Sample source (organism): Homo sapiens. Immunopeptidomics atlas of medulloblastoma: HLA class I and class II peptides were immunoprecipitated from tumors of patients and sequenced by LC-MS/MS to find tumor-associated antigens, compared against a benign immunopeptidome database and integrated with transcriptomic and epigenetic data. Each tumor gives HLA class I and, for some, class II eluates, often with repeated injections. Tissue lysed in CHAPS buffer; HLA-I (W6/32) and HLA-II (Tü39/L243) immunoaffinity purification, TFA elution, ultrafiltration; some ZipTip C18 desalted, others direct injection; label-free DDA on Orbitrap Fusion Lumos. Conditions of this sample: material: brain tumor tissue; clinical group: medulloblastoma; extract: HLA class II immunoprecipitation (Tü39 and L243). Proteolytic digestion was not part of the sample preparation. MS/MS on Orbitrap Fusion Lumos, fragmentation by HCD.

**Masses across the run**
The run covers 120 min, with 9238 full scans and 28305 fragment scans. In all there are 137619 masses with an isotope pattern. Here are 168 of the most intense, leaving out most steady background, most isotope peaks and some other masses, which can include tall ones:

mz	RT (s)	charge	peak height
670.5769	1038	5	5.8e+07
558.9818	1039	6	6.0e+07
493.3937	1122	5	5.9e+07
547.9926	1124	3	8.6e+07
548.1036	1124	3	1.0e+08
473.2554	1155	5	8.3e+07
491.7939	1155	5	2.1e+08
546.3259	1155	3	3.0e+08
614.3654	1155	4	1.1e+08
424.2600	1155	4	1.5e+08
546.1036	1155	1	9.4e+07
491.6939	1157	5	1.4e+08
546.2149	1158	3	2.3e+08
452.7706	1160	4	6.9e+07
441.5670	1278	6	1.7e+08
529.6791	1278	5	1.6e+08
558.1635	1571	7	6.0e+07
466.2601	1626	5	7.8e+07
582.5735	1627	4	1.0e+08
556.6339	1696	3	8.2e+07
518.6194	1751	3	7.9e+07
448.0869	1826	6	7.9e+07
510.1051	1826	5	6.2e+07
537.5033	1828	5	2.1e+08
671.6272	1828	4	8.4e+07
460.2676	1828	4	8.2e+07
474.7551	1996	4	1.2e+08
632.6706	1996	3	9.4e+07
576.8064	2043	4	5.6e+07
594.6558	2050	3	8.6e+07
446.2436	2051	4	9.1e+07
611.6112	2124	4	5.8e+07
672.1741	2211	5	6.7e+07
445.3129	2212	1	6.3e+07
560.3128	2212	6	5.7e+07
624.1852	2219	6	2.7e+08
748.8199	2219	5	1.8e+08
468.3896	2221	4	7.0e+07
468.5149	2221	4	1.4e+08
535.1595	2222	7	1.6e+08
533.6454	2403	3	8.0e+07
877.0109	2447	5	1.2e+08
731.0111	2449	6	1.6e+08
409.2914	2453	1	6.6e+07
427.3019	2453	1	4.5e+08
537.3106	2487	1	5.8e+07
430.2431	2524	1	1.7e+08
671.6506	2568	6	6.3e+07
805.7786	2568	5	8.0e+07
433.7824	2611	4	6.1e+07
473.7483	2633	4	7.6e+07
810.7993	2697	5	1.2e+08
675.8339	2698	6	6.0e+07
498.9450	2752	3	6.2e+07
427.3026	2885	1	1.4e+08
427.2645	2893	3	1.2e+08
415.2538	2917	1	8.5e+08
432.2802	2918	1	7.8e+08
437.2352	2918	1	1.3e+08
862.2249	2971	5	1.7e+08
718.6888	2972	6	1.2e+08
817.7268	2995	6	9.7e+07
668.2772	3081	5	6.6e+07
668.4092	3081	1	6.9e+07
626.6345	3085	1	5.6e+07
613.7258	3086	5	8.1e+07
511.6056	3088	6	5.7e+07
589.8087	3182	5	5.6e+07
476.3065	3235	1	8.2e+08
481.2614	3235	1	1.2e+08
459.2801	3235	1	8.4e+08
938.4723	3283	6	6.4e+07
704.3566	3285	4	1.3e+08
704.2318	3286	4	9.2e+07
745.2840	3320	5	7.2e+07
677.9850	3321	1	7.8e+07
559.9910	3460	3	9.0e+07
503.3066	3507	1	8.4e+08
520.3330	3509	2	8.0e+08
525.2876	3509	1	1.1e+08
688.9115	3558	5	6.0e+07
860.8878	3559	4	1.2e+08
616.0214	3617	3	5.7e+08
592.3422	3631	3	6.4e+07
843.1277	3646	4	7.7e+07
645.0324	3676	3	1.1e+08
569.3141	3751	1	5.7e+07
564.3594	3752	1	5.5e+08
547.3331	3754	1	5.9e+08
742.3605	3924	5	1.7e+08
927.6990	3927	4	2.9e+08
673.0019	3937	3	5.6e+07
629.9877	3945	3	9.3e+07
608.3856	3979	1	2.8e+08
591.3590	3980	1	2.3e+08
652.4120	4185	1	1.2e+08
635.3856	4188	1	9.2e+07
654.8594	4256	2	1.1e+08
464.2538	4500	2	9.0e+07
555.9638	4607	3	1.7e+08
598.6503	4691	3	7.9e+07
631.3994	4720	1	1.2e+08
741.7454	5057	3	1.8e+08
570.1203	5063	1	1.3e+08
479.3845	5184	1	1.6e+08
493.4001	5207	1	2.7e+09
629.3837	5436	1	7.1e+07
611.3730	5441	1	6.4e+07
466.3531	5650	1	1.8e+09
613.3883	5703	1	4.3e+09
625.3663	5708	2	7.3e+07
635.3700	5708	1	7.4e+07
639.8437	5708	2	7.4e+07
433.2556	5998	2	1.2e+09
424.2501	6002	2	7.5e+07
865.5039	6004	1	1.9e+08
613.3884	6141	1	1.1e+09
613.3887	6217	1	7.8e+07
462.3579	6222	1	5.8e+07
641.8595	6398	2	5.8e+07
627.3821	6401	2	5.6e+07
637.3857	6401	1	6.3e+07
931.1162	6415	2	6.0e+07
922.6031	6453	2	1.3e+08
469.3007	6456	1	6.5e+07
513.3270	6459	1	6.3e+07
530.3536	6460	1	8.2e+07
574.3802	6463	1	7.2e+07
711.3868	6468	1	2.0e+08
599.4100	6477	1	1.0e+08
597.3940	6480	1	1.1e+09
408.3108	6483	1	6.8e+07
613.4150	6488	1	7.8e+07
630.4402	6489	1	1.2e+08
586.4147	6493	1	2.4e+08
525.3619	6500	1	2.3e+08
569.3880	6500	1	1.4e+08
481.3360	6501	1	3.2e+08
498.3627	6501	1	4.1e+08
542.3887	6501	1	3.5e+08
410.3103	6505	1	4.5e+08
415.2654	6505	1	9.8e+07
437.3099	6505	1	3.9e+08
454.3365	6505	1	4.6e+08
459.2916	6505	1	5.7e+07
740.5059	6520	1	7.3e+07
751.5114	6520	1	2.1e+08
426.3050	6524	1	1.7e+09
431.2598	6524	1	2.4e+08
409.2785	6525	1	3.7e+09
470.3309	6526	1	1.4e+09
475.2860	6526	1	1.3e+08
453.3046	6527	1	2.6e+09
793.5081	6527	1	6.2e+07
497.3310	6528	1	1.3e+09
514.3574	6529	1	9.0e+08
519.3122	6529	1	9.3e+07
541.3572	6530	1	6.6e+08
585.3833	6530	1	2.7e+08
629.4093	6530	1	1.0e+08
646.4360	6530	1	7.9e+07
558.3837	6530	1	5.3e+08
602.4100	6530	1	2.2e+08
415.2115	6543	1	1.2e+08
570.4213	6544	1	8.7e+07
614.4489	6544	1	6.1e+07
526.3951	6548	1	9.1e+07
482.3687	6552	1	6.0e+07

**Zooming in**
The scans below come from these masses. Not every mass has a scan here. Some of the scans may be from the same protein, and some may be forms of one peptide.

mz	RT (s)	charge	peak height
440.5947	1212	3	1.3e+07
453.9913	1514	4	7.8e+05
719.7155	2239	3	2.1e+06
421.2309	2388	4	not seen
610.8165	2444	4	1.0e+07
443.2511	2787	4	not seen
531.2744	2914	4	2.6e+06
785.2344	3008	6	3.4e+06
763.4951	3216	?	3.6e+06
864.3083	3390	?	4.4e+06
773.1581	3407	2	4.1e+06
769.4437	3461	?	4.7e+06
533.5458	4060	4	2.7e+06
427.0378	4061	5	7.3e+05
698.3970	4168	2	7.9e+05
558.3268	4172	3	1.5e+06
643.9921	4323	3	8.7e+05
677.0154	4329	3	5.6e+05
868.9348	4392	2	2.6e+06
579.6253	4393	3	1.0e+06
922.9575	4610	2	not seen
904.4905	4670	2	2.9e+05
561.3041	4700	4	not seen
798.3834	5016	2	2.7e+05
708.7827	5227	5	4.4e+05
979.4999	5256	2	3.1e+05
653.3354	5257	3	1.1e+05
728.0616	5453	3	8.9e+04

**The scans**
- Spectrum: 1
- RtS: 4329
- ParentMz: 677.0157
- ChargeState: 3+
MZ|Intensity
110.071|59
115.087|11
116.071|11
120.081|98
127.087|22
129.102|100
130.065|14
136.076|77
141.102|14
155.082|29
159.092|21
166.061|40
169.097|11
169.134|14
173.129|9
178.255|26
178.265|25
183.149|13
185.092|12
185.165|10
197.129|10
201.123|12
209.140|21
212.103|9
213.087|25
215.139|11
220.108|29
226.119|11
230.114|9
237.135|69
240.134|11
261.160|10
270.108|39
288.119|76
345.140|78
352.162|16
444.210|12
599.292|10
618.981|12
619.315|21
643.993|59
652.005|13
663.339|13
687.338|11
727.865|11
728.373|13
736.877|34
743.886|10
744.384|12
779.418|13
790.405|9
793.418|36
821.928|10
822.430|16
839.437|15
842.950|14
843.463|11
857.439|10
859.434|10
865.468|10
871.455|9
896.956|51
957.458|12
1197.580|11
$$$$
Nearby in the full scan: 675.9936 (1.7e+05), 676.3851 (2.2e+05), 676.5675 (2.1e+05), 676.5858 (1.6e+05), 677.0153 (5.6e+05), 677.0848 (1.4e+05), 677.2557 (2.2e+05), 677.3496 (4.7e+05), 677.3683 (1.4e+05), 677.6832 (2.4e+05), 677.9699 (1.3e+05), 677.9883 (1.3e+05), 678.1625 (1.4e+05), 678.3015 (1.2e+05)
Sequences that fit:
  VHDIRWNFEKFLVGPDG, probability 0.99
Identified fragments: y(3) = 288.119, y(4) = 345.140, y(5) = 444.210, y(14)^2+ = 839.437, y(15)^2+ = 896.956, y(16)^3+ = 643.993, b(2) = 237.135, b(3) = 352.162, b(9) = 1197.580, b(9)^2+ = 599.292, b(10)^2+ = 663.339, b(11)^2+ = 736.877, b(12)^2+ = 793.418, b(13)^2+ = 842.950, b(14)^2+ = 871.455, y(3)-H2O = 270.108, b(6)-NH3 = 790.405, b(11)-H2O^2+ = 727.865, a(2) = 209.140, internal-GP-CO = 127.087, internal-GP = 155.082, internal-PD-CO = 185.092, internal-PD = 213.087, internal-FL = 261.160, imm(H) = 110.071, imm(F) = 120.081, imm(W) = 159.092, b(11)-H2O^2+ isotope = 728.373

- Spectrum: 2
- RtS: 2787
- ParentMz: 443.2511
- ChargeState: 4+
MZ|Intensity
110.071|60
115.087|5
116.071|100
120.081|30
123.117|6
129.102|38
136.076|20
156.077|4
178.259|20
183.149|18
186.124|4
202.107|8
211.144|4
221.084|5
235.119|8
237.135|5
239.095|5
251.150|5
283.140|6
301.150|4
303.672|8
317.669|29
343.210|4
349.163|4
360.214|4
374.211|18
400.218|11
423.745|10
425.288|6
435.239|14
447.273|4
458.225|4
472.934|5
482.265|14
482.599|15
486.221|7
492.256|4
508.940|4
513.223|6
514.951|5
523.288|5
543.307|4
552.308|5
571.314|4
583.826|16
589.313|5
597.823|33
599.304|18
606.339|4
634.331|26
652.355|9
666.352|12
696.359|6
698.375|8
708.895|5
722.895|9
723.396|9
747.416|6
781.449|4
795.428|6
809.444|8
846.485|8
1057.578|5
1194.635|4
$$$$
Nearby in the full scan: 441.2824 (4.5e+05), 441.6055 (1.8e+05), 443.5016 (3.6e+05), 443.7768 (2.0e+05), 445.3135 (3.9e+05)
Sequences that fit:
  DGKVPHIVPNHHLPLP, probability 0.99
Identified fragments: y(1) = 116.071, b(3) = 301.150, b(4) = 400.218, b(6) = 634.331, b(6)^2+ = 317.669, b(7) = 747.416, b(7)^2+ = 374.211, b(8) = 846.485, b(8)^2+ = 423.745, b(10) = 1057.578, b(11) = 1194.635, b(11)^2+ = 597.823, b(12)^2+ = 666.352, b(13)^2+ = 722.895, b(13)^3+ = 482.265, b(15)^3+ = 552.308, y(2)-H2O = 211.144, b(3)-H2O = 283.140, b(11)-NH3^2+ = 589.313, a(6) = 606.339, internal-GK = 186.124, internal-PH = 235.119, internal-HI = 251.150, internal-PNH = 349.163, internal-VPHI = 447.273, internal-PNHH = 486.221, internal-PNHHL = 599.304, internal-PNHHLP = 696.359, imm(H) = 110.071, b(13)^3+ isotope = 482.599, b(13)^2+ isotope = 723.396

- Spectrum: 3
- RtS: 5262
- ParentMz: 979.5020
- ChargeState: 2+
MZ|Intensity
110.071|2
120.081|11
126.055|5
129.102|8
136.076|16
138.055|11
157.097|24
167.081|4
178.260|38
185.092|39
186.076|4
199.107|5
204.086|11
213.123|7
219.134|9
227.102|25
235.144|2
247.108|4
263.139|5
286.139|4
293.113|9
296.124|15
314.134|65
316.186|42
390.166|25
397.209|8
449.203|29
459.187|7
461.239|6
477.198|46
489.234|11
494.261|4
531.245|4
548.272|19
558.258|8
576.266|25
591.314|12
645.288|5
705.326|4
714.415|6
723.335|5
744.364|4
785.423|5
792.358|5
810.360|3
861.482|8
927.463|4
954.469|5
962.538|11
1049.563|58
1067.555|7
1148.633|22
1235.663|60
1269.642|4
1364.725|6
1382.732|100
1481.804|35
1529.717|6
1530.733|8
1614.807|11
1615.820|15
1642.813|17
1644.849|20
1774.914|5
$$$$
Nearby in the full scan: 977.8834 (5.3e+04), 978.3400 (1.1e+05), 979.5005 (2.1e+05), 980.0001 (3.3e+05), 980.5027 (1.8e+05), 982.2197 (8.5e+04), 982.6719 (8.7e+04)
Sequences that fit:
  SPEYVFSVSTFRELPSL, probability 0.99
Identified fragments: y(2) = 219.134, y(3) = 316.186, y(6) = 714.415, y(7) = 861.482, y(8) = 962.538, y(9) = 1049.563, y(10) = 1148.633, y(11) = 1235.663, y(12) = 1382.732, y(13) = 1481.804, y(14) = 1644.849, b(2) = 185.092, b(3) = 314.134, b(4) = 477.198, b(5) = 576.266, b(6) = 723.335, b(7) = 810.360, b(13) = 1529.717, b(14) = 1642.813, y(12)-H2O = 1364.725, y(16)-NH3^2+ = 927.463, b(2)-H2O = 167.081, b(3)-H2O = 296.124, b(4)-H2O = 459.187, b(5)-H2O = 558.258, b(6)-H2O = 705.326, b(7)-H2O = 792.358, a(2) = 157.097, a(3) = 286.139, a(4) = 449.203, a(5) = 548.272, a(14) = 1614.807, internal-PE-CO = 199.107, internal-PE = 227.102, internal-YV-CO = 235.144, internal-YV = 263.139, internal-EY = 293.113, internal-PEY = 390.166, internal-PEYV = 489.234, imm(F) = 120.081, imm(Y) = 136.076, b(13) isotope = 1530.733, a(14) isotope = 1615.820

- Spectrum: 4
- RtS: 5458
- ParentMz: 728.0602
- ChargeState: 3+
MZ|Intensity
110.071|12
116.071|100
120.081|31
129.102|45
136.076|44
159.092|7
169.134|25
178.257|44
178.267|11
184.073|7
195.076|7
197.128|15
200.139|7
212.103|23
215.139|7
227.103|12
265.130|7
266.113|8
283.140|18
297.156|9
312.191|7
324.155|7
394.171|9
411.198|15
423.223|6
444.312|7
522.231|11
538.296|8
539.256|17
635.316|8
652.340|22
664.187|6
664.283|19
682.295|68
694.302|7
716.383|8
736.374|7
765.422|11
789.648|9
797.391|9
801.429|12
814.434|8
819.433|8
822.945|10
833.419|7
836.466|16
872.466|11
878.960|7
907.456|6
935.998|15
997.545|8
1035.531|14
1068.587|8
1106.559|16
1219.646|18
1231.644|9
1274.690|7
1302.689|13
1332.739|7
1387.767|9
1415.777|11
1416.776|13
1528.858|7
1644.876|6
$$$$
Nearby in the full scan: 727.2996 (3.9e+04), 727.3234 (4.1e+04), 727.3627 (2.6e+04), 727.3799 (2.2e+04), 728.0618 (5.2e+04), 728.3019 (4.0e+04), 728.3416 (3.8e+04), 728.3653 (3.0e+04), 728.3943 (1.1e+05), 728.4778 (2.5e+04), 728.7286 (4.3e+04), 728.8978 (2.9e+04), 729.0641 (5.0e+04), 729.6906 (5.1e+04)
Sequences that fit:
  NPAQQILAYAGFRLTPEPVP, probability 0.99
Identified fragments: y(1) = 116.071, y(2) = 215.139, y(3) = 312.191, b(2) = 212.103, b(3) = 283.140, b(4) = 411.198, b(5) = 539.256, b(6) = 652.340, b(7) = 765.422, b(8) = 836.466, b(15) = 1644.876, b(15)^2+ = 822.945, b(17)^2+ = 935.998, y(2)-H2O = 197.128, y(4)-H2O = 423.223, b(2)-NH3 = 195.076, b(3)-H2O = 265.130, b(3)-NH3 = 266.113, b(4)-NH3 = 394.171, b(5)-NH3 = 522.231, b(6)-NH3 = 635.316, b(8)-NH3 = 819.433, b(15)-NH3^2+ = 814.434, internal-PE = 227.103, internal-PAQ = 297.156, internal-PEP = 324.155, internal-PAQQI = 538.296, imm(F) = 120.081, imm(Y) = 136.076

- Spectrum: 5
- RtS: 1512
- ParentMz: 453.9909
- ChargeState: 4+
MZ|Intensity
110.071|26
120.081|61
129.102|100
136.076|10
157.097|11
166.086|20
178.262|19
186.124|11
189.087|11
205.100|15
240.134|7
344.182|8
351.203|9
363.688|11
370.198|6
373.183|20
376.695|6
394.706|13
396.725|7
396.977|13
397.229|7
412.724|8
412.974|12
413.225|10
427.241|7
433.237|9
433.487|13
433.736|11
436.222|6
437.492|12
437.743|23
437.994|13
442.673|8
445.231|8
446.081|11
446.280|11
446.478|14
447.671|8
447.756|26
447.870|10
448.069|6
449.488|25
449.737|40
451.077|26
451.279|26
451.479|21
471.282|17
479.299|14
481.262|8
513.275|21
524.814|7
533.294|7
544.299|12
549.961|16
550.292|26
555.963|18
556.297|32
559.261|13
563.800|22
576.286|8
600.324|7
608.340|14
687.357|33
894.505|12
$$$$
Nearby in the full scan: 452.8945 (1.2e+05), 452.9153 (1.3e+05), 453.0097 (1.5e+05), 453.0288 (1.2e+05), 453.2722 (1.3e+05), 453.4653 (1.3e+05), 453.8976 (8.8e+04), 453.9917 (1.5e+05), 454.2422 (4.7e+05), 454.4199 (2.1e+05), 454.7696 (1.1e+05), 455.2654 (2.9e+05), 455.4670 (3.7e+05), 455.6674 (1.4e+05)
Sequences that fit:
  SERWKTMSAKEKGKF, probability 0.99
Identified fragments: y(1) = 166.086, y(3) = 351.203, y(4) = 479.299, y(5) = 608.340, y(8) = 894.505, y(8)^2+ = 447.756, y(9)^2+ = 513.275, y(10)^2+ = 563.800, b(3) = 373.183, b(4) = 559.261, b(5) = 687.357, b(5)^2+ = 344.182, b(6)^2+ = 394.706, b(14)^3+ = 549.961, a(2) = 189.087, precursor-H2O^4+ = 449.488, precursor-NH3^4+ = 449.737, internal-RWK = 471.282, internal-ERWK = 600.324, imm(F) = 120.081, b(14)^3+ isotope = 550.292

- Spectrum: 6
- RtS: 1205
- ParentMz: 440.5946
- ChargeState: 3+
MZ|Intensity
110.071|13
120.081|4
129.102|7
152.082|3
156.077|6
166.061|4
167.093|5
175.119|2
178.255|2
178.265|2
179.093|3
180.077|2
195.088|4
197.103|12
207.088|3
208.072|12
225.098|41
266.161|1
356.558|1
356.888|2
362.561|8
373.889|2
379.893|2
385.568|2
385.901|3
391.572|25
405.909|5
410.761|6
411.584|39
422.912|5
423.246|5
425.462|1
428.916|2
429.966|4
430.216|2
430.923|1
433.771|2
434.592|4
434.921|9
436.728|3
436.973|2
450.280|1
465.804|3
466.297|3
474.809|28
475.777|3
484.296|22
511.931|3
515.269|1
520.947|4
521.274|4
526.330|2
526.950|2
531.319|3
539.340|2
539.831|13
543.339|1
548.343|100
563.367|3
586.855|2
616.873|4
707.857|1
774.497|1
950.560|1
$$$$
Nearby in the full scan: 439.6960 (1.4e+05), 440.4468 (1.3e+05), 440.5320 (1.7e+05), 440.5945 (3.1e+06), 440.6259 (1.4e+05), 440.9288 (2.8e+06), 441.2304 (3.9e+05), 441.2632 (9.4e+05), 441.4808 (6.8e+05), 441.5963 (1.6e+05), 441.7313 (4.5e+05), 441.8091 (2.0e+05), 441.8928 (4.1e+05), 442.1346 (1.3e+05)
Sequences that fit: unassigned

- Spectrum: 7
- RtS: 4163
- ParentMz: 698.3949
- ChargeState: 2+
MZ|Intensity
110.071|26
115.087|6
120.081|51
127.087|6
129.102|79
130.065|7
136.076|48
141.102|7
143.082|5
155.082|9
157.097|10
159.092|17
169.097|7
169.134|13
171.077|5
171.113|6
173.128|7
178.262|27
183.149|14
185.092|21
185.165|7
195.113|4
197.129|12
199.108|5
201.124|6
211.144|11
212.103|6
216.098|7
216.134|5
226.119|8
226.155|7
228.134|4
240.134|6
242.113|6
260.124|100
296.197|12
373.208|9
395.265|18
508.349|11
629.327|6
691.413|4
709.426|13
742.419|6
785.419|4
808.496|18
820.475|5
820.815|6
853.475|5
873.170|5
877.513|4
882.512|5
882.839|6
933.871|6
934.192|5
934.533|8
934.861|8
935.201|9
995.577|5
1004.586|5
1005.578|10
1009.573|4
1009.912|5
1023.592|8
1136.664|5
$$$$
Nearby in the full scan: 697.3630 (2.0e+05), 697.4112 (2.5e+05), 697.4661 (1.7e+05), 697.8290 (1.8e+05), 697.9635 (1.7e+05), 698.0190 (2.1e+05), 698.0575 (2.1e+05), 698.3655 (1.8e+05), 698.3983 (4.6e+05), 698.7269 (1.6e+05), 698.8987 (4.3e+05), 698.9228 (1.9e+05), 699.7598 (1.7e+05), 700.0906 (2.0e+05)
Sequences that fit:
  PVVVISNVSQLPSG, probability 0.99
Identified fragments: y(3) = 260.124, y(4) = 373.208, b(2) = 197.129, b(3) = 296.197, b(4) = 395.265, b(5) = 508.349, b(7) = 709.426, b(8) = 808.496, b(10) = 1023.592, b(11) = 1136.664, y(3)-H2O = 242.113, b(7)-H2O = 691.413, b(9)-H2O = 877.513, b(10)-H2O = 1005.578, a(2) = 169.134

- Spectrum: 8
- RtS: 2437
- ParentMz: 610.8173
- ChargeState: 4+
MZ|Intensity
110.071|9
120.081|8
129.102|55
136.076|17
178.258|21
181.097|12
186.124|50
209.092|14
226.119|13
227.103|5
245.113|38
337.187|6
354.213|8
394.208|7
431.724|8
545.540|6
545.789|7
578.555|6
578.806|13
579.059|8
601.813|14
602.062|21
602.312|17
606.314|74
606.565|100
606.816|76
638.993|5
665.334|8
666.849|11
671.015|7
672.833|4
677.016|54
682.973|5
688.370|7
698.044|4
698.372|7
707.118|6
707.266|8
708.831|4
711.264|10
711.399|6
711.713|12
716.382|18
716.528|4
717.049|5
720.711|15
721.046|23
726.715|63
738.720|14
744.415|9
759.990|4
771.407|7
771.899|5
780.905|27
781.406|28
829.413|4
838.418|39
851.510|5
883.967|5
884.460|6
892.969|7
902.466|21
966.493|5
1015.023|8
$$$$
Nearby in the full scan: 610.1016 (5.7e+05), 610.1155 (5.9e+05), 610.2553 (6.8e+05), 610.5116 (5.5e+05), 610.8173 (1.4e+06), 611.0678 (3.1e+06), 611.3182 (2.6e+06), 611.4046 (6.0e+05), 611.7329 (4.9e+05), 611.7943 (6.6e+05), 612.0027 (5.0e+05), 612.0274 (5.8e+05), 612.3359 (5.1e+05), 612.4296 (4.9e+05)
Sequences that fit:
  EPGKPQKDEVLRYPDRSLSPE, probability 0.99
Identified fragments: y(2) = 245.113, y(11)^2+ = 666.849, y(12)^2+ = 716.382, y(13)^2+ = 780.905, y(14)^2+ = 838.418, y(15)^2+ = 902.466, y(16)^2+ = 966.493, y(17)^2+ = 1015.023, y(17)^3+ = 677.016, y(19)^3+ = 738.720, y(20)^4+ = 578.555, b(2) = 227.103, y(13)-H2O^2+ = 771.899, y(14)-H2O^2+ = 829.413, b(2)-H2O = 209.092, b(4)-H2O = 394.208, b(8)-H2O^2+ = 431.724, precursor-H2O^4+ = 606.314, precursor-NH3^4+ = 606.565, internal-GK = 186.124, internal-PQ = 226.119, internal-KPQ = 354.213, imm(Y) = 136.076, y(20)^4+ isotope = 578.806, y(20)^4+ 2nd isotope = 579.059, precursor-NH3^4+ isotope = 606.816, y(13)^2+ isotope = 781.406

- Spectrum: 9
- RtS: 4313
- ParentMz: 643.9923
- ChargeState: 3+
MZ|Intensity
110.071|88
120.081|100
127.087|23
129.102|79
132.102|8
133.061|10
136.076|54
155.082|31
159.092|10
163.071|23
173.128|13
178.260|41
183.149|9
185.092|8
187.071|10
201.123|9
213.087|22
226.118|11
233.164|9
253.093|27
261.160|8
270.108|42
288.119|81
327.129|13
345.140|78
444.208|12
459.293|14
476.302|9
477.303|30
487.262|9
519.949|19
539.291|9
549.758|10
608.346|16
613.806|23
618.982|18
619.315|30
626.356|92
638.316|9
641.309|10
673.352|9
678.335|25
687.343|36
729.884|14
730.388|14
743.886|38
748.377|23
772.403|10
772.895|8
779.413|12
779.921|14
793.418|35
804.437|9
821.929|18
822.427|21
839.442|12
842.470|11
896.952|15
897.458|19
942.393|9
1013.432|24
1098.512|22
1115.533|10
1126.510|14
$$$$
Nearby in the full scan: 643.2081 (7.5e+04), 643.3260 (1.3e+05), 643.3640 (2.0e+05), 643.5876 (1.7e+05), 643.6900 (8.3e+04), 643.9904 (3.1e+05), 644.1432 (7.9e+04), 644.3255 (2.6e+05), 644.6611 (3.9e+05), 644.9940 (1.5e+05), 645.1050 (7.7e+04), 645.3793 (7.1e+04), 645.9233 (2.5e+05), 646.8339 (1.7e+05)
Relative to scan 1, the neutral mass is about 99.07 Da lighter. The peaks in common include that scan's y(3), y(4), y(5), y(14)^2+ and y(15)^2+. Moved by the same mass, divided by the ion's charge: scan 1's b(3) to 253.093 (b(2) here), b(9) to 1098.512 (b(8) here), b(9)^2+ to 549.758 (b(8)^2+ here), b(10)^2+ to 613.806 (b(9)^2+ here), b(11)^2+ to 687.343 (b(10)^2+ here).
Sequences that fit:
  HDIRWNFEKFLVGPDG, probability 0.99
Identified fragments: y(3) = 288.119, y(4) = 345.140, y(5) = 444.208, y(14)^2+ = 839.442, y(15)^2+ = 896.952, b(2) = 253.093, b(8) = 1098.512, b(8)^2+ = 549.758, b(9)^2+ = 613.806, b(10)^2+ = 687.343, b(11)^2+ = 743.886, b(12)^2+ = 793.418, b(13)^2+ = 821.929, y(3)-H2O = 270.108, y(4)-H2O = 327.129, b(10)-H2O^2+ = 678.335, precursor-NH3^3+ = 638.316, internal-GP-CO = 127.087, internal-GP = 155.082, internal-PD-CO = 185.092, internal-PD = 213.087, internal-FL-CO = 233.164, internal-FL = 261.160, imm(H) = 110.071, imm(F) = 120.081, imm(W) = 159.092, b(13)^2+ isotope = 822.427, y(15)^2+ isotope = 897.458

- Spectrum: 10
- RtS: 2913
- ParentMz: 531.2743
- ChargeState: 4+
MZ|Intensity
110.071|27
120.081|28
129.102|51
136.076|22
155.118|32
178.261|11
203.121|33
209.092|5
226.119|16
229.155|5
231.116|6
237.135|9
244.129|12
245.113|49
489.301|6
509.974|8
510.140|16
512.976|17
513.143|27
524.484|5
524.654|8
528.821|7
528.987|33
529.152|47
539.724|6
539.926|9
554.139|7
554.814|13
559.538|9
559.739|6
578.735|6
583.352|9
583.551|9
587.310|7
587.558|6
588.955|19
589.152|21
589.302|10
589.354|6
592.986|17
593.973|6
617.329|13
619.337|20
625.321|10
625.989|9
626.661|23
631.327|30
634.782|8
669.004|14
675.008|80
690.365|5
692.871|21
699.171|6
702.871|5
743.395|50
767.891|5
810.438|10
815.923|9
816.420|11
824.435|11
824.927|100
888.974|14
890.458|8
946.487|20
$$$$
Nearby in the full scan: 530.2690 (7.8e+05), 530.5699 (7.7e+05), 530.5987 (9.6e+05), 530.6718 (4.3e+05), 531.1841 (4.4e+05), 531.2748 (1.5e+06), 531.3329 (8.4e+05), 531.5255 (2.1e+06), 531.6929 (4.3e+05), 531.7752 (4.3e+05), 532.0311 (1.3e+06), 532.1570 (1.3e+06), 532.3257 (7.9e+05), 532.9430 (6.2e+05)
Sequences that fit:
  VMDKYTFELSRRTHLPE, probability 0.99
Identified fragments: y(2) = 245.113, y(9)^2+ = 554.814, y(10)^2+ = 619.337, y(11)^2+ = 692.871, y(12)^2+ = 743.395, y(13)^2+ = 824.927, y(14)^2+ = 888.974, y(14)^3+ = 592.986, y(15)^2+ = 946.487, y(15)^3+ = 631.327, y(16)^3+ = 675.008, b(2) = 231.116, b(15)^3+ = 626.661, y(13)-H2O^2+ = 815.923, y(13)-NH3^2+ = 816.420, a(2) = 203.121, internal-DK = 244.129, imm(H) = 110.071, imm(F) = 120.081, imm(Y) = 136.076

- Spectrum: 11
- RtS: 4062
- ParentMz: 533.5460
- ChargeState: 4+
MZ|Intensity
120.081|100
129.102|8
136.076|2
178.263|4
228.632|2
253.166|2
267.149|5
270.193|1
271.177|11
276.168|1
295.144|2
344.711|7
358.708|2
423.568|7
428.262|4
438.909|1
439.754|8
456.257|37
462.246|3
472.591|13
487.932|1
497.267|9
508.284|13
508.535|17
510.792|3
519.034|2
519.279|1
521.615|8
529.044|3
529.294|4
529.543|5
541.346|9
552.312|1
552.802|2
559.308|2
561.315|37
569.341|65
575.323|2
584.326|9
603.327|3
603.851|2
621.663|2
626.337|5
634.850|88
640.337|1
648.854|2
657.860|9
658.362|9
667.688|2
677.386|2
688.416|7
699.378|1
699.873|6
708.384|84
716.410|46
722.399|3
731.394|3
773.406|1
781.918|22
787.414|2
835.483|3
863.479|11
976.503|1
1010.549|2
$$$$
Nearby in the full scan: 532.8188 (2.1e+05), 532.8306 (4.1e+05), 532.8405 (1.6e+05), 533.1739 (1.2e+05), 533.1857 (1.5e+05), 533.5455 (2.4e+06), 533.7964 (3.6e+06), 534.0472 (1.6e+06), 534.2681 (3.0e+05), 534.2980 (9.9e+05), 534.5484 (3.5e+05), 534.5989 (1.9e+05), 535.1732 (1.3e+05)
Sequences that fit:
  IRGEIFFFKDRFIWRT, probability 0.99
Identified fragments: y(2) = 276.168, y(3) = 462.246, y(5) = 722.399, y(6)^2+ = 439.754, y(7)^2+ = 497.267, y(8)^2+ = 561.315, y(9)^2+ = 634.850, y(9)^3+ = 423.568, y(10)^2+ = 708.384, y(10)^3+ = 472.591, y(11)^2+ = 781.918, y(11)^3+ = 521.615, y(12)^3+ = 559.308, b(2) = 270.193, b(4) = 456.257, b(4)^2+ = 228.632, b(5) = 569.341, b(6) = 716.410, b(6)^2+ = 358.708, b(7) = 863.479, b(8) = 1010.549, y(7)-NH3 = 976.503, y(8)-NH3^2+ = 552.802, y(9)-NH3^2+ = 626.337, y(10)-NH3^2+ = 699.873, y(11)-NH3^2+ = 773.406, b(2)-NH3 = 253.166, b(5)-NH3 = 552.312, b(6)-NH3 = 699.378, a(4) = 428.262, a(5) = 541.346, a(6) = 688.416, a(7) = 835.483, precursor-H2O^4+ = 529.044, precursor-NH3^4+ = 529.294, internal-FF-CO = 267.149, internal-FF = 295.144, imm(F) = 120.081, precursor-NH3^4+ isotope = 529.543

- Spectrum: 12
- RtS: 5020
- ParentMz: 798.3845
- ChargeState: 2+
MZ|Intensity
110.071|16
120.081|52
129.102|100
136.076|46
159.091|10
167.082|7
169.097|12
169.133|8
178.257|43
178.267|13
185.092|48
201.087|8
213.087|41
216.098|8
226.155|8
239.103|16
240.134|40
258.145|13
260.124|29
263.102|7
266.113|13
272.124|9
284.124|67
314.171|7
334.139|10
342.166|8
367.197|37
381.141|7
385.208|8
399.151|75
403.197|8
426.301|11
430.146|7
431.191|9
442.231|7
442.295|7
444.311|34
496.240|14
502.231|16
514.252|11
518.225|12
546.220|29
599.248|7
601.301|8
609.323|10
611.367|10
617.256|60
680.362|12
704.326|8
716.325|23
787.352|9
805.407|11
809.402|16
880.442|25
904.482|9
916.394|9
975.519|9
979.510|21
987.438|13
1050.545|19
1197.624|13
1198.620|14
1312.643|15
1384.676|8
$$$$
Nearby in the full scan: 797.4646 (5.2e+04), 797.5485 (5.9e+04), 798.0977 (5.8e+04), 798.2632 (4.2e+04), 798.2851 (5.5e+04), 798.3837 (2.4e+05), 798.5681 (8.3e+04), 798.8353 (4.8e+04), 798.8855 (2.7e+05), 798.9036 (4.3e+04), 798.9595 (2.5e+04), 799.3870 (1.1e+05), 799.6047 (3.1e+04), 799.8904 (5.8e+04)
Sequences that fit:
  DPADFAVAEALEKYG, probability 0.99
Identified fragments: y(2) = 239.103, y(3) = 367.197, y(4) = 496.240, y(5) = 609.323, y(6) = 680.362, y(7) = 809.402, y(8) = 880.442, y(9) = 979.510, y(10) = 1050.545, y(11) = 1197.624, y(12) = 1312.643, b(2) = 213.087, b(3) = 284.124, b(4) = 399.151, b(5) = 546.220, b(6) = 617.256, b(7) = 716.325, b(10) = 987.438, b(3)-H2O = 266.113, b(4)-H2O = 381.141, b(6)-H2O = 599.248, a(2) = 185.092, a(5) = 518.225, internal-PA = 169.097, internal-AE = 201.087, internal-EK-H2O = 240.134, internal-EK = 258.145, internal-DF = 263.102, internal-AEA = 272.124, internal-EAL = 314.171, internal-ADF = 334.139, internal-AEAL = 385.208, internal-PADF = 431.191, internal-PADFA = 502.231, internal-PADFAV = 601.301, imm(F) = 120.081, imm(Y) = 136.076, y(11) isotope = 1198.620

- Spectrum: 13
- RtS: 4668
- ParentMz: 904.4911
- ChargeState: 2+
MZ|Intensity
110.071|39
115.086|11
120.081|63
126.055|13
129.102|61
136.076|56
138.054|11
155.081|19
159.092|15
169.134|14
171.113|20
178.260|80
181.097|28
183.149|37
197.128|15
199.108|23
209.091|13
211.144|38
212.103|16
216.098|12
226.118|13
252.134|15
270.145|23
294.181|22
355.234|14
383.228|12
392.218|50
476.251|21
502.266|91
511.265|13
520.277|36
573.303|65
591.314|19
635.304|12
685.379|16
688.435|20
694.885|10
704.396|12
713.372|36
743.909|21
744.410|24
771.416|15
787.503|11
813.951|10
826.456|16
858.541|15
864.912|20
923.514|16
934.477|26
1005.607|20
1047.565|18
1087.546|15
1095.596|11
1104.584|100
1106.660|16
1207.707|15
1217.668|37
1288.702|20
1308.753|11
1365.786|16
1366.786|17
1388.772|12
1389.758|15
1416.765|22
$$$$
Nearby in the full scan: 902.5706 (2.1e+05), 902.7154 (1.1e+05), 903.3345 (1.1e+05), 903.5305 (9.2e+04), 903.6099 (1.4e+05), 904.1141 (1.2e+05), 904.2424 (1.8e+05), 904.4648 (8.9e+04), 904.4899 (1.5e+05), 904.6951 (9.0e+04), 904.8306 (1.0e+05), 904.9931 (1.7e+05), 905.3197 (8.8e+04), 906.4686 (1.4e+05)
Sequences that fit:
  [Gln->pyro-Glu]-QPLPTAIGLYKNHPLY, probability 0.99
Identified fragments: y(3) = 392.218, y(6) = 771.416, y(7) = 934.477, y(8) = 1047.565, y(9) = 1104.584, y(10) = 1217.668, y(11) = 1288.702, y(12) = 1389.758, y(13)^2+ = 743.909, b(2) = 209.091, b(5) = 520.277, b(6) = 591.314, b(7) = 704.396, b(13) = 1416.765, b(15)^2+ = 813.951, y(4)-H2O = 511.265, y(9)-NH3 = 1087.546, b(5)-H2O = 502.266, b(6)-H2O = 573.303, a(2) = 181.097, a(3) = 294.181, a(13) = 1388.772, internal-IG = 171.113, internal-PL-CO = 183.149, internal-PT = 199.108, internal-PL = 211.144, internal-PTA-H2O = 252.134, internal-PTA = 270.145, internal-AIGL = 355.234, internal-LPTA = 383.228, imm(H) = 110.071, imm(Y) = 136.076, y(13)^2+ isotope = 744.410

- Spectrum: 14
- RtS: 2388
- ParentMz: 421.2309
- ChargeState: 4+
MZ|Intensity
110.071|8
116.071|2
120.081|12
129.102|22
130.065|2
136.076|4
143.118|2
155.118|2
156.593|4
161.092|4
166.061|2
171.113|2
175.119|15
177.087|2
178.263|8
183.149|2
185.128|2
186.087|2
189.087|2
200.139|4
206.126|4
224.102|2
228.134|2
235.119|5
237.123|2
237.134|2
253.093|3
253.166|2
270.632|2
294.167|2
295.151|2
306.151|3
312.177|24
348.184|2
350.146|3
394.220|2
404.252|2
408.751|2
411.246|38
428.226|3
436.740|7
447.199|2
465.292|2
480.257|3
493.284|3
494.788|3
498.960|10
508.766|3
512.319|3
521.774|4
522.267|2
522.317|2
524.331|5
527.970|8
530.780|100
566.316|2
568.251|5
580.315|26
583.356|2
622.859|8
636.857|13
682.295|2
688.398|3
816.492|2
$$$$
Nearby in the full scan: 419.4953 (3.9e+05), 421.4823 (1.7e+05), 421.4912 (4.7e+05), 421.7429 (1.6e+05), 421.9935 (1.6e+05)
Sequences that fit:
  APHDFANIKANVKVAS, probability 0.90
Identified fragments: y(2) = 177.087, y(4) = 404.252, y(7) = 688.398, y(8) = 816.492, y(8)^2+ = 408.751, y(9)^2+ = 465.292, y(10)^2+ = 522.317, b(5) = 568.251, y(12)-NH3^2+ = 622.859, imm(H) = 110.071, imm(F) = 120.081

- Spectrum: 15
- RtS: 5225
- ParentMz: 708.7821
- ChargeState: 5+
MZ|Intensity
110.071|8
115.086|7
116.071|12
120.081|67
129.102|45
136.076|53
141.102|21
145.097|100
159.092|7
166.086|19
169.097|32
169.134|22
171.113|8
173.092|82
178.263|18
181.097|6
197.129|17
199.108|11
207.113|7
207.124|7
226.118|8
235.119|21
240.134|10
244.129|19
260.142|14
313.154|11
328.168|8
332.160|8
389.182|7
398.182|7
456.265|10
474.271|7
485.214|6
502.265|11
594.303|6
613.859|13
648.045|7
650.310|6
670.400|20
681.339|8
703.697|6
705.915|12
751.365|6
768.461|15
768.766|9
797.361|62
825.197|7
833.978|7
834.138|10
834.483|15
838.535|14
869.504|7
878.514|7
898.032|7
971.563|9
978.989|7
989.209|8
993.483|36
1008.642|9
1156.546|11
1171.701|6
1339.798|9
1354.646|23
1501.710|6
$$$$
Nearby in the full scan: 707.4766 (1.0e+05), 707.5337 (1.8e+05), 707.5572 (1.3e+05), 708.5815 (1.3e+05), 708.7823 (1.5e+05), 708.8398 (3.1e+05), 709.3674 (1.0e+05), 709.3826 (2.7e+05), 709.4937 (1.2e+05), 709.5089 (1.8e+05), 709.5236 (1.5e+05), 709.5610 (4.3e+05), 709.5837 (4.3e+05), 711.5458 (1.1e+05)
Sequences that fit: none found

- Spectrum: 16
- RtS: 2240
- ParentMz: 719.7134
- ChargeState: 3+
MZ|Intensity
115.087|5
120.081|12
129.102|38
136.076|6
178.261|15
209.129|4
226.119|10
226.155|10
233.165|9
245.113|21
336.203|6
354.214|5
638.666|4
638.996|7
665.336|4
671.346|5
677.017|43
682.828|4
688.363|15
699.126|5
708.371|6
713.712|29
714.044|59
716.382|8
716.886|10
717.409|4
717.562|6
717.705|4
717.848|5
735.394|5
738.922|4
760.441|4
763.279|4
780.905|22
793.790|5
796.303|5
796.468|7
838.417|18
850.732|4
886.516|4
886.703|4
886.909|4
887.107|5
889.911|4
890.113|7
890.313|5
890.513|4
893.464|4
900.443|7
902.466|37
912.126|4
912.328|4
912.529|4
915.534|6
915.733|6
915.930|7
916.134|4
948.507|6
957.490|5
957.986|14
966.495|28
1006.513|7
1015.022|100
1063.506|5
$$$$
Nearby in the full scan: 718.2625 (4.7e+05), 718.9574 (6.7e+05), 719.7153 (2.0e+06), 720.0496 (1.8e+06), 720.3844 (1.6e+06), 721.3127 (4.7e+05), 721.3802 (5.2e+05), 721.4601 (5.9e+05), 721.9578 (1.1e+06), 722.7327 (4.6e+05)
Against scan 8, the neutral mass is about 283.12 Da lighter. Recurring here: that scan's y(2), y(12)^2+, y(13)^2+, y(14)^2+, y(15)^2+, y(16)^2+, y(17)^2+ and y(17)^3+.
Sequences that fit:
  KPQKDEVLRYPDRSLSPE, probability 0.99
Identified fragments: y(2) = 245.113, y(6) = 688.363, y(8) = 900.443, y(9) = 1063.506, y(12)^2+ = 716.382, y(13)^2+ = 780.905, y(14)^2+ = 838.417, y(15)^2+ = 902.466, y(16)^2+ = 966.495, y(17)^2+ = 1015.022, y(17)^3+ = 677.017, b(2) = 226.155, b(3) = 354.214, b(12)^2+ = 735.394, y(15)-H2O^2+ = 893.464, y(16)-H2O^2+ = 957.490, y(16)-NH3^2+ = 957.986, y(17)-NH3^2+ = 1006.513, b(2)-NH3 = 209.129, b(3)-H2O = 336.203, b(6)-H2O = 708.371, b(16)-NH3^2+ = 948.507, precursor-H2O^3+ = 713.712, precursor-NH3^3+ = 714.044, internal-PQ = 226.119, imm(Y) = 136.076, y(12)^2+ isotope = 716.886

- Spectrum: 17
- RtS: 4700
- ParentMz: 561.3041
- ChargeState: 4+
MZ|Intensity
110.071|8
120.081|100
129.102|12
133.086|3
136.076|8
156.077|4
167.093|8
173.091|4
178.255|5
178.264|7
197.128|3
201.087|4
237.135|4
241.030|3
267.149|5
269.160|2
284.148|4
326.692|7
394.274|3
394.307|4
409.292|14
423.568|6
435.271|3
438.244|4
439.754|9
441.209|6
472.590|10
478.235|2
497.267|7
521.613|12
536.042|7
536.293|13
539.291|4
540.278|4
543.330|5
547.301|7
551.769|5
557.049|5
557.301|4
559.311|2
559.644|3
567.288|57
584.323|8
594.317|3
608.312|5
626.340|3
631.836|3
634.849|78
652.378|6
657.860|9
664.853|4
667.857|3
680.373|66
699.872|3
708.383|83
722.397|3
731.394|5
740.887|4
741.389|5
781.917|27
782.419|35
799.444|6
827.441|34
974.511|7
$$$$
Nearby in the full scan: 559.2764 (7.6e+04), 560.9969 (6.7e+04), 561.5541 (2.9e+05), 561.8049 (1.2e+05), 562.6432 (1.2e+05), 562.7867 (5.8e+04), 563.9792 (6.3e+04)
Compared with scan 11, the neutral mass is about 111.03 Da heavier. Shared peaks include that scan's y(7)^2+, y(9)^2+, y(9)^3+, y(10)^2+, y(10)^3+, y(11)^2+, y(11)^3+ and y(12)^3+. Moved by the same mass, divided by the ion's charge: scan 11's b(4) to 567.288 (b(5) here), b(4)^2+ to 284.148 (b(5)^2+ here), b(5) to 680.373 (b(6) here), b(6) to 827.441 (b(7) here), b(7) to 974.511 (b(8) here).
Sequences that fit:
  [Gln->pyro-Glu]-QIRGEIFFFKDRFIWRT, probability 0.99
Identified fragments: y(5) = 722.397, y(6)^2+ = 439.754, y(7)^2+ = 497.267, y(9)^2+ = 634.849, y(9)^3+ = 423.568, y(10)^2+ = 708.383, y(10)^3+ = 472.590, y(11)^2+ = 781.917, y(11)^3+ = 521.613, y(12)^3+ = 559.311, b(4) = 438.244, b(5) = 567.288, b(5)^2+ = 284.148, b(6) = 680.373, b(7) = 827.441, b(8) = 974.511, b(14)^3+ = 594.317, y(9)-NH3^2+ = 626.340, y(10)-NH3^2+ = 699.872, a(2) = 197.128, a(5) = 539.291, a(6) = 652.378, a(7) = 799.444, precursor-NH3^4+ = 557.049, internal-FKDR = 547.301, imm(F) = 120.081, precursor-NH3^4+ isotope = 557.301, y(12)^3+ isotope = 559.644, y(11)^2+ isotope = 782.419

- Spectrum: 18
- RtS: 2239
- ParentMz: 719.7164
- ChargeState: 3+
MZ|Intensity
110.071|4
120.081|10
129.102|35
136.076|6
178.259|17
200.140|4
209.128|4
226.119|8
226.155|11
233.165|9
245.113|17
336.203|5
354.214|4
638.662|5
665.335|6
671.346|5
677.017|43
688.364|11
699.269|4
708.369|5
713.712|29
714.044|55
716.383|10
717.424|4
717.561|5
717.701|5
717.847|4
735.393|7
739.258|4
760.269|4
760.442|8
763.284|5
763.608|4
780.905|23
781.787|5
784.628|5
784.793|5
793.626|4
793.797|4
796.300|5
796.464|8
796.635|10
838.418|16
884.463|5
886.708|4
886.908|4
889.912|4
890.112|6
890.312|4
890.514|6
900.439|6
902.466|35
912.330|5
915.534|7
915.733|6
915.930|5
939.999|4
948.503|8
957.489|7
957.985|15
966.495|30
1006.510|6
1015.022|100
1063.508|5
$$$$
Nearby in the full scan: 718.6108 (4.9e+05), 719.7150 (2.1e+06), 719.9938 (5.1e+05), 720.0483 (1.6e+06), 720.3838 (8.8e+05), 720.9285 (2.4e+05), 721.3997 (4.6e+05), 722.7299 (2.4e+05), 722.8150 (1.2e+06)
Same precursor as scan 16 and at about the same time. The peaks in common include that scan's y(9), y(12)^2+, y(13)^2+, y(14)^2+, y(15)^2+, y(16)^2+, y(17)^2+ and y(17)^3+.
Sequences that fit:
  KPQKDEVLRYPDRSLSPE, probability 0.99
Identified fragments: y(2) = 245.113, y(6) = 688.364, y(8) = 900.439, y(9) = 1063.508, y(12)^2+ = 716.383, y(13)^2+ = 780.905, y(14)^2+ = 838.418, y(15)^2+ = 902.466, y(16)^2+ = 966.495, y(17)^2+ = 1015.022, y(17)^3+ = 677.017, b(2) = 226.155, b(3) = 354.214, b(12)^2+ = 735.393, y(16)-H2O^2+ = 957.489, y(16)-NH3^2+ = 957.985, y(17)-NH3^2+ = 1006.510, b(2)-NH3 = 209.128, b(3)-H2O = 336.203, b(6)-H2O = 708.369, b(16)-NH3^2+ = 948.503, precursor-H2O^3+ = 713.712, precursor-NH3^3+ = 714.044, internal-PQ = 226.119, imm(Y) = 136.076

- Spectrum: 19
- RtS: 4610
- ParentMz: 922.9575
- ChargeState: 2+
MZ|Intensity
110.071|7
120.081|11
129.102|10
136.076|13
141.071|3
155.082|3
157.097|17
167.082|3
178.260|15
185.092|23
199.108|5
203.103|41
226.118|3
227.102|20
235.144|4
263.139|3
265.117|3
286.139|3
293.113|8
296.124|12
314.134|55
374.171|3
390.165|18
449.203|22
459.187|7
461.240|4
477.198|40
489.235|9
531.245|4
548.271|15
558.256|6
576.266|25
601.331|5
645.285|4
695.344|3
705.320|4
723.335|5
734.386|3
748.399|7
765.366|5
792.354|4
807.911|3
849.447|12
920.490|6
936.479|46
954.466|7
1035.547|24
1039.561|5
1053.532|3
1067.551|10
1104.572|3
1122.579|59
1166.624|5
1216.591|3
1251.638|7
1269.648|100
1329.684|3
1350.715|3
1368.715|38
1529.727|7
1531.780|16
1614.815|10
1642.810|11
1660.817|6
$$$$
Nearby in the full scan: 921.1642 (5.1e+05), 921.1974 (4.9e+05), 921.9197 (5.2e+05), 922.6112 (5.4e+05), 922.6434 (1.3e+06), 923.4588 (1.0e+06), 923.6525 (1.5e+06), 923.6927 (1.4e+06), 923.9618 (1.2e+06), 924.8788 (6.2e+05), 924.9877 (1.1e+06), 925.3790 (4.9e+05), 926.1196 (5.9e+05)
Relative to scan 3, this peptide measures about 113.09 Da lighter. The peaks in common include scan 3's b(2), b(3), b(4), b(5), b(6), b(13) and b(14). Shifted by that mass: that scan's y(3) to 203.103 (y(2) here), y(6) to 601.331 (y(5) here), y(7) to 748.399 (y(6) here), y(8) to 849.447 (y(7) here), y(9) to 936.479 (y(8) here).
Sequences that fit:
  SPEYVFSVSTFRELPS, probability 0.99
Identified fragments: y(2) = 203.103, y(5) = 601.331, y(6) = 748.399, y(7) = 849.447, y(8) = 936.479, y(9) = 1035.547, y(10) = 1122.579, y(11) = 1269.648, y(12) = 1368.715, y(13) = 1531.780, y(14) = 1660.817, b(2) = 185.092, b(3) = 314.134, b(4) = 477.198, b(5) = 576.266, b(6) = 723.335, b(13) = 1529.727, b(13)^2+ = 765.366, b(14) = 1642.810, y(10)-H2O = 1104.572, y(11)-H2O = 1251.638, y(12)-H2O = 1350.715, b(2)-H2O = 167.082, b(3)-H2O = 296.124, b(4)-H2O = 459.187, b(5)-H2O = 558.256, b(6)-H2O = 705.320, b(7)-H2O = 792.354, a(2) = 157.097, a(3) = 286.139, a(4) = 449.203, a(5) = 548.271, a(6) = 695.344, a(14) = 1614.815, internal-PE-CO = 199.108, internal-PE = 227.102, internal-YV-CO = 235.144, internal-YV = 263.139, internal-EY-CO = 265.117, internal-EY = 293.113, internal-PEY = 390.165, internal-PEYV = 489.235, imm(F) = 120.081, imm(Y) = 136.076

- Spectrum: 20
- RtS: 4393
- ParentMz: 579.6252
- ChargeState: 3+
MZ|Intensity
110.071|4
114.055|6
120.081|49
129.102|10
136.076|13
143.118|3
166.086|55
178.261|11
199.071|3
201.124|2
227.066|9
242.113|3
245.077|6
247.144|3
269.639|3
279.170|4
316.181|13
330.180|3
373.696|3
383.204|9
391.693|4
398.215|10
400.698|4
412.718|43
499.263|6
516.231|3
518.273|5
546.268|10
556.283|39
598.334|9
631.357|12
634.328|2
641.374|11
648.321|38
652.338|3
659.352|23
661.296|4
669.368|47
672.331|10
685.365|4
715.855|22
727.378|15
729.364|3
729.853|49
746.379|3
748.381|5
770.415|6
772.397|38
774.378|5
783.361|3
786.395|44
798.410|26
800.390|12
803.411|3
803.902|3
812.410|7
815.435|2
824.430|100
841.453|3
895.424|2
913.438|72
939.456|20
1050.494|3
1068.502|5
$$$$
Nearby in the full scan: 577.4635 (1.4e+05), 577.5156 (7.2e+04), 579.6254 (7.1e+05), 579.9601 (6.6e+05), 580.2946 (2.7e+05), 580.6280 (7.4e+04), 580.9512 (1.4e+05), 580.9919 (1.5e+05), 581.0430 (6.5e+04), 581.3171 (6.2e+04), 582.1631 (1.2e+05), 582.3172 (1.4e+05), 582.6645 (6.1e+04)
Sequences that fit:
  [Acetyl]-AQRTGLEDPERYLF, probability 0.99
Identified fragments: y(1) = 166.086, y(2) = 279.170, y(4) = 598.334, y(5) = 727.378, y(6) = 824.430, y(6)^2+ = 412.718, y(7) = 939.456, y(8) = 1068.502, y(12)^2+ = 748.381, y(13)^2+ = 812.410, b(1) = 114.055, b(2) = 242.113, b(3) = 398.215, b(4) = 499.263, b(5) = 556.283, b(6) = 669.368, b(7) = 798.410, b(8) = 913.438, b(11)^2+ = 648.321, b(12)^2+ = 729.853, b(13)^2+ = 786.395, y(8)-H2O = 1050.494, y(13)-H2O^2+ = 803.411, y(13)-NH3^2+ = 803.902, b(5)-H2O^2+ = 269.639, b(6)-NH3 = 652.338, b(8)-H2O = 895.424, a(6) = 641.374, a(7) = 770.415, internal-ED-H2O = 227.066, internal-ED = 245.077, internal-PER = 383.204, internal-PERY = 546.268, internal-PERYL = 659.352, imm(F) = 120.081, imm(Y) = 136.076

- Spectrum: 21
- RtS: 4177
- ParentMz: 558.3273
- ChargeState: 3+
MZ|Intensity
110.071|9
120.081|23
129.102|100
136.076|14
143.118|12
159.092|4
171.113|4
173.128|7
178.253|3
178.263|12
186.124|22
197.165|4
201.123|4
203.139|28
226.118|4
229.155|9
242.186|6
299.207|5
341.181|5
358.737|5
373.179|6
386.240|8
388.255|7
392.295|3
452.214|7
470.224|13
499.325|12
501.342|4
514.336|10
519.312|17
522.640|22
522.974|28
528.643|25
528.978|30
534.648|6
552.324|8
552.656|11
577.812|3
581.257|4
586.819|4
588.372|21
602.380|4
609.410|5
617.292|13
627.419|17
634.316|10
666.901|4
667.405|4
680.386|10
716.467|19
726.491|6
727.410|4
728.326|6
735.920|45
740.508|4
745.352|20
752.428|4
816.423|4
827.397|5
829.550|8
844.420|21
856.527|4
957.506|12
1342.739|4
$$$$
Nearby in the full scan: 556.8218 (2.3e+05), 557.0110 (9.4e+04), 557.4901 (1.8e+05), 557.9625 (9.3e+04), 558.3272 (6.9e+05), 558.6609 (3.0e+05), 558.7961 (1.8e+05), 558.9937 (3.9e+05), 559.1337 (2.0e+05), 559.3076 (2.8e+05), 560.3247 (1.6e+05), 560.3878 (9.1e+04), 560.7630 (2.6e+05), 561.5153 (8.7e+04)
Sequences that fit:
  [Gln->pyro-Glu]-QTKEFQVLKSLGKLA, probability 0.99
Identified fragments: y(2) = 203.139, y(4) = 388.255, y(5) = 501.342, y(6) = 588.372, y(7) = 716.467, y(7)^2+ = 358.737, y(8) = 829.550, y(11)^2+ = 602.380, y(12)^2+ = 666.901, b(3) = 341.181, b(4) = 470.224, b(5) = 617.292, b(6) = 745.352, b(6)^2+ = 373.179, b(7) = 844.420, b(8) = 957.506, b(10)^2+ = 586.819, b(12) = 1342.739, b(13)^2+ = 735.920, b(4)-H2O = 452.214, b(6)-NH3 = 728.326, b(7)-NH3 = 827.397, b(10)-H2O^2+ = 577.812, b(13)-NH3^2+ = 727.410, a(7) = 816.423, precursor-H2O^3+ = 552.324, precursor-NH3^3+ = 552.656, internal-LG-CO = 143.118, internal-LG = 171.113, internal-SL-CO = 173.128, internal-GK = 186.124, internal-SL = 201.123, internal-LK = 242.186, internal-LGK = 299.207, internal-KSLG = 386.240, imm(F) = 120.081, y(12)^2+ isotope = 667.405

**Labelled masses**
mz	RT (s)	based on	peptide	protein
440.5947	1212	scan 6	unassigned	-
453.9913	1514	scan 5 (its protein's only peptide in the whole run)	SERWKTMSAKEKGKF	HMGB1 (or a close relative) (rests on one peptide)
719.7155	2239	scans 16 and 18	KPQKDEVLRYPDRSLSPE	MAP1A
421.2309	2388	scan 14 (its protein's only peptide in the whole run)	APHDFANIKANVKVAS	COPB1 (rests on one peptide)
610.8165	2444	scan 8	EPGKPQKDEVLRYPDRSLSPE	MAP1A
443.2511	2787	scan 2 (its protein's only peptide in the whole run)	DGKVPHIVPNHHLPLP	CPXM1 (rests on one peptide)
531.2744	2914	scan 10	VMDKYTFELSRRTHLPE	GC
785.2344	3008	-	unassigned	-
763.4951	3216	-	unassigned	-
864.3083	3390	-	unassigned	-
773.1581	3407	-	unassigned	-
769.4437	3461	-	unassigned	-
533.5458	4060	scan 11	IRGEIFFFKDRFIWRT	MMP2
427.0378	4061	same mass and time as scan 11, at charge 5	IRGEIFFFKDRFIWRT	MMP2
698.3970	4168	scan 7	PVVVISNVSQLPSG	STAT1
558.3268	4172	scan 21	[Gln->pyro-Glu]-QTKEFQVLKSLGKLA	ST6GAL1
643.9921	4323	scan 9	HDIRWNFEKFLVGPDG	GPX5 (or a close relative)
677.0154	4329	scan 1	VHDIRWNFEKFLVGPDG	GPX5 (or a close relative)
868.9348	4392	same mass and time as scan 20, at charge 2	[Acetyl]-AQRTGLEDPERYLF	MYH10
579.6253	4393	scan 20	[Acetyl]-AQRTGLEDPERYLF	MYH10
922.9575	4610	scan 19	SPEYVFSVSTFRELPS	COL6A3
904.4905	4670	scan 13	[Gln->pyro-Glu]-QPLPTAIGLYKNHPLY	XPC
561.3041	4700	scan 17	[Gln->pyro-Glu]-QIRGEIFFFKDRFIWRT	MMP2
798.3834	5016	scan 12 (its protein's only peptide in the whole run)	DPADFAVAEALEKYG	AFDN (rests on one peptide)
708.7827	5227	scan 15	unassigned	-
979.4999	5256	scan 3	SPEYVFSVSTFRELPSL	COL6A3
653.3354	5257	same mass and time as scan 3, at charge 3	SPEYVFSVSTFRELPSL	COL6A3
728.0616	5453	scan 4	NPAQQILAYAGFRLTPEPVP	TMEM255B

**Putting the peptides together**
- Scans 1 and 9: 2 peptides of Epididymal secretory glutathione peroxidase (GPX5, O75715). These scans cover residues 176-192 of its 221 residues. Each could also come from a close relative.
- Scans 3 and 19: 2 peptides of Collagen alpha-3(VI) chain (COL6A3, P12111). These scans cover residues 1384-1400 of its 3177 residues.
- Scans 8, 16 and 18: 2 peptides of Microtubule-associated protein 1A (MAP1A, P78559). These scans cover residues 1128-1148 of its 2803 residues.
- Scans 11 and 17: 2 peptides of 72 kDa type IV collagenase (MMP2, P08253). These scans cover residues 480-496 of its 660 residues.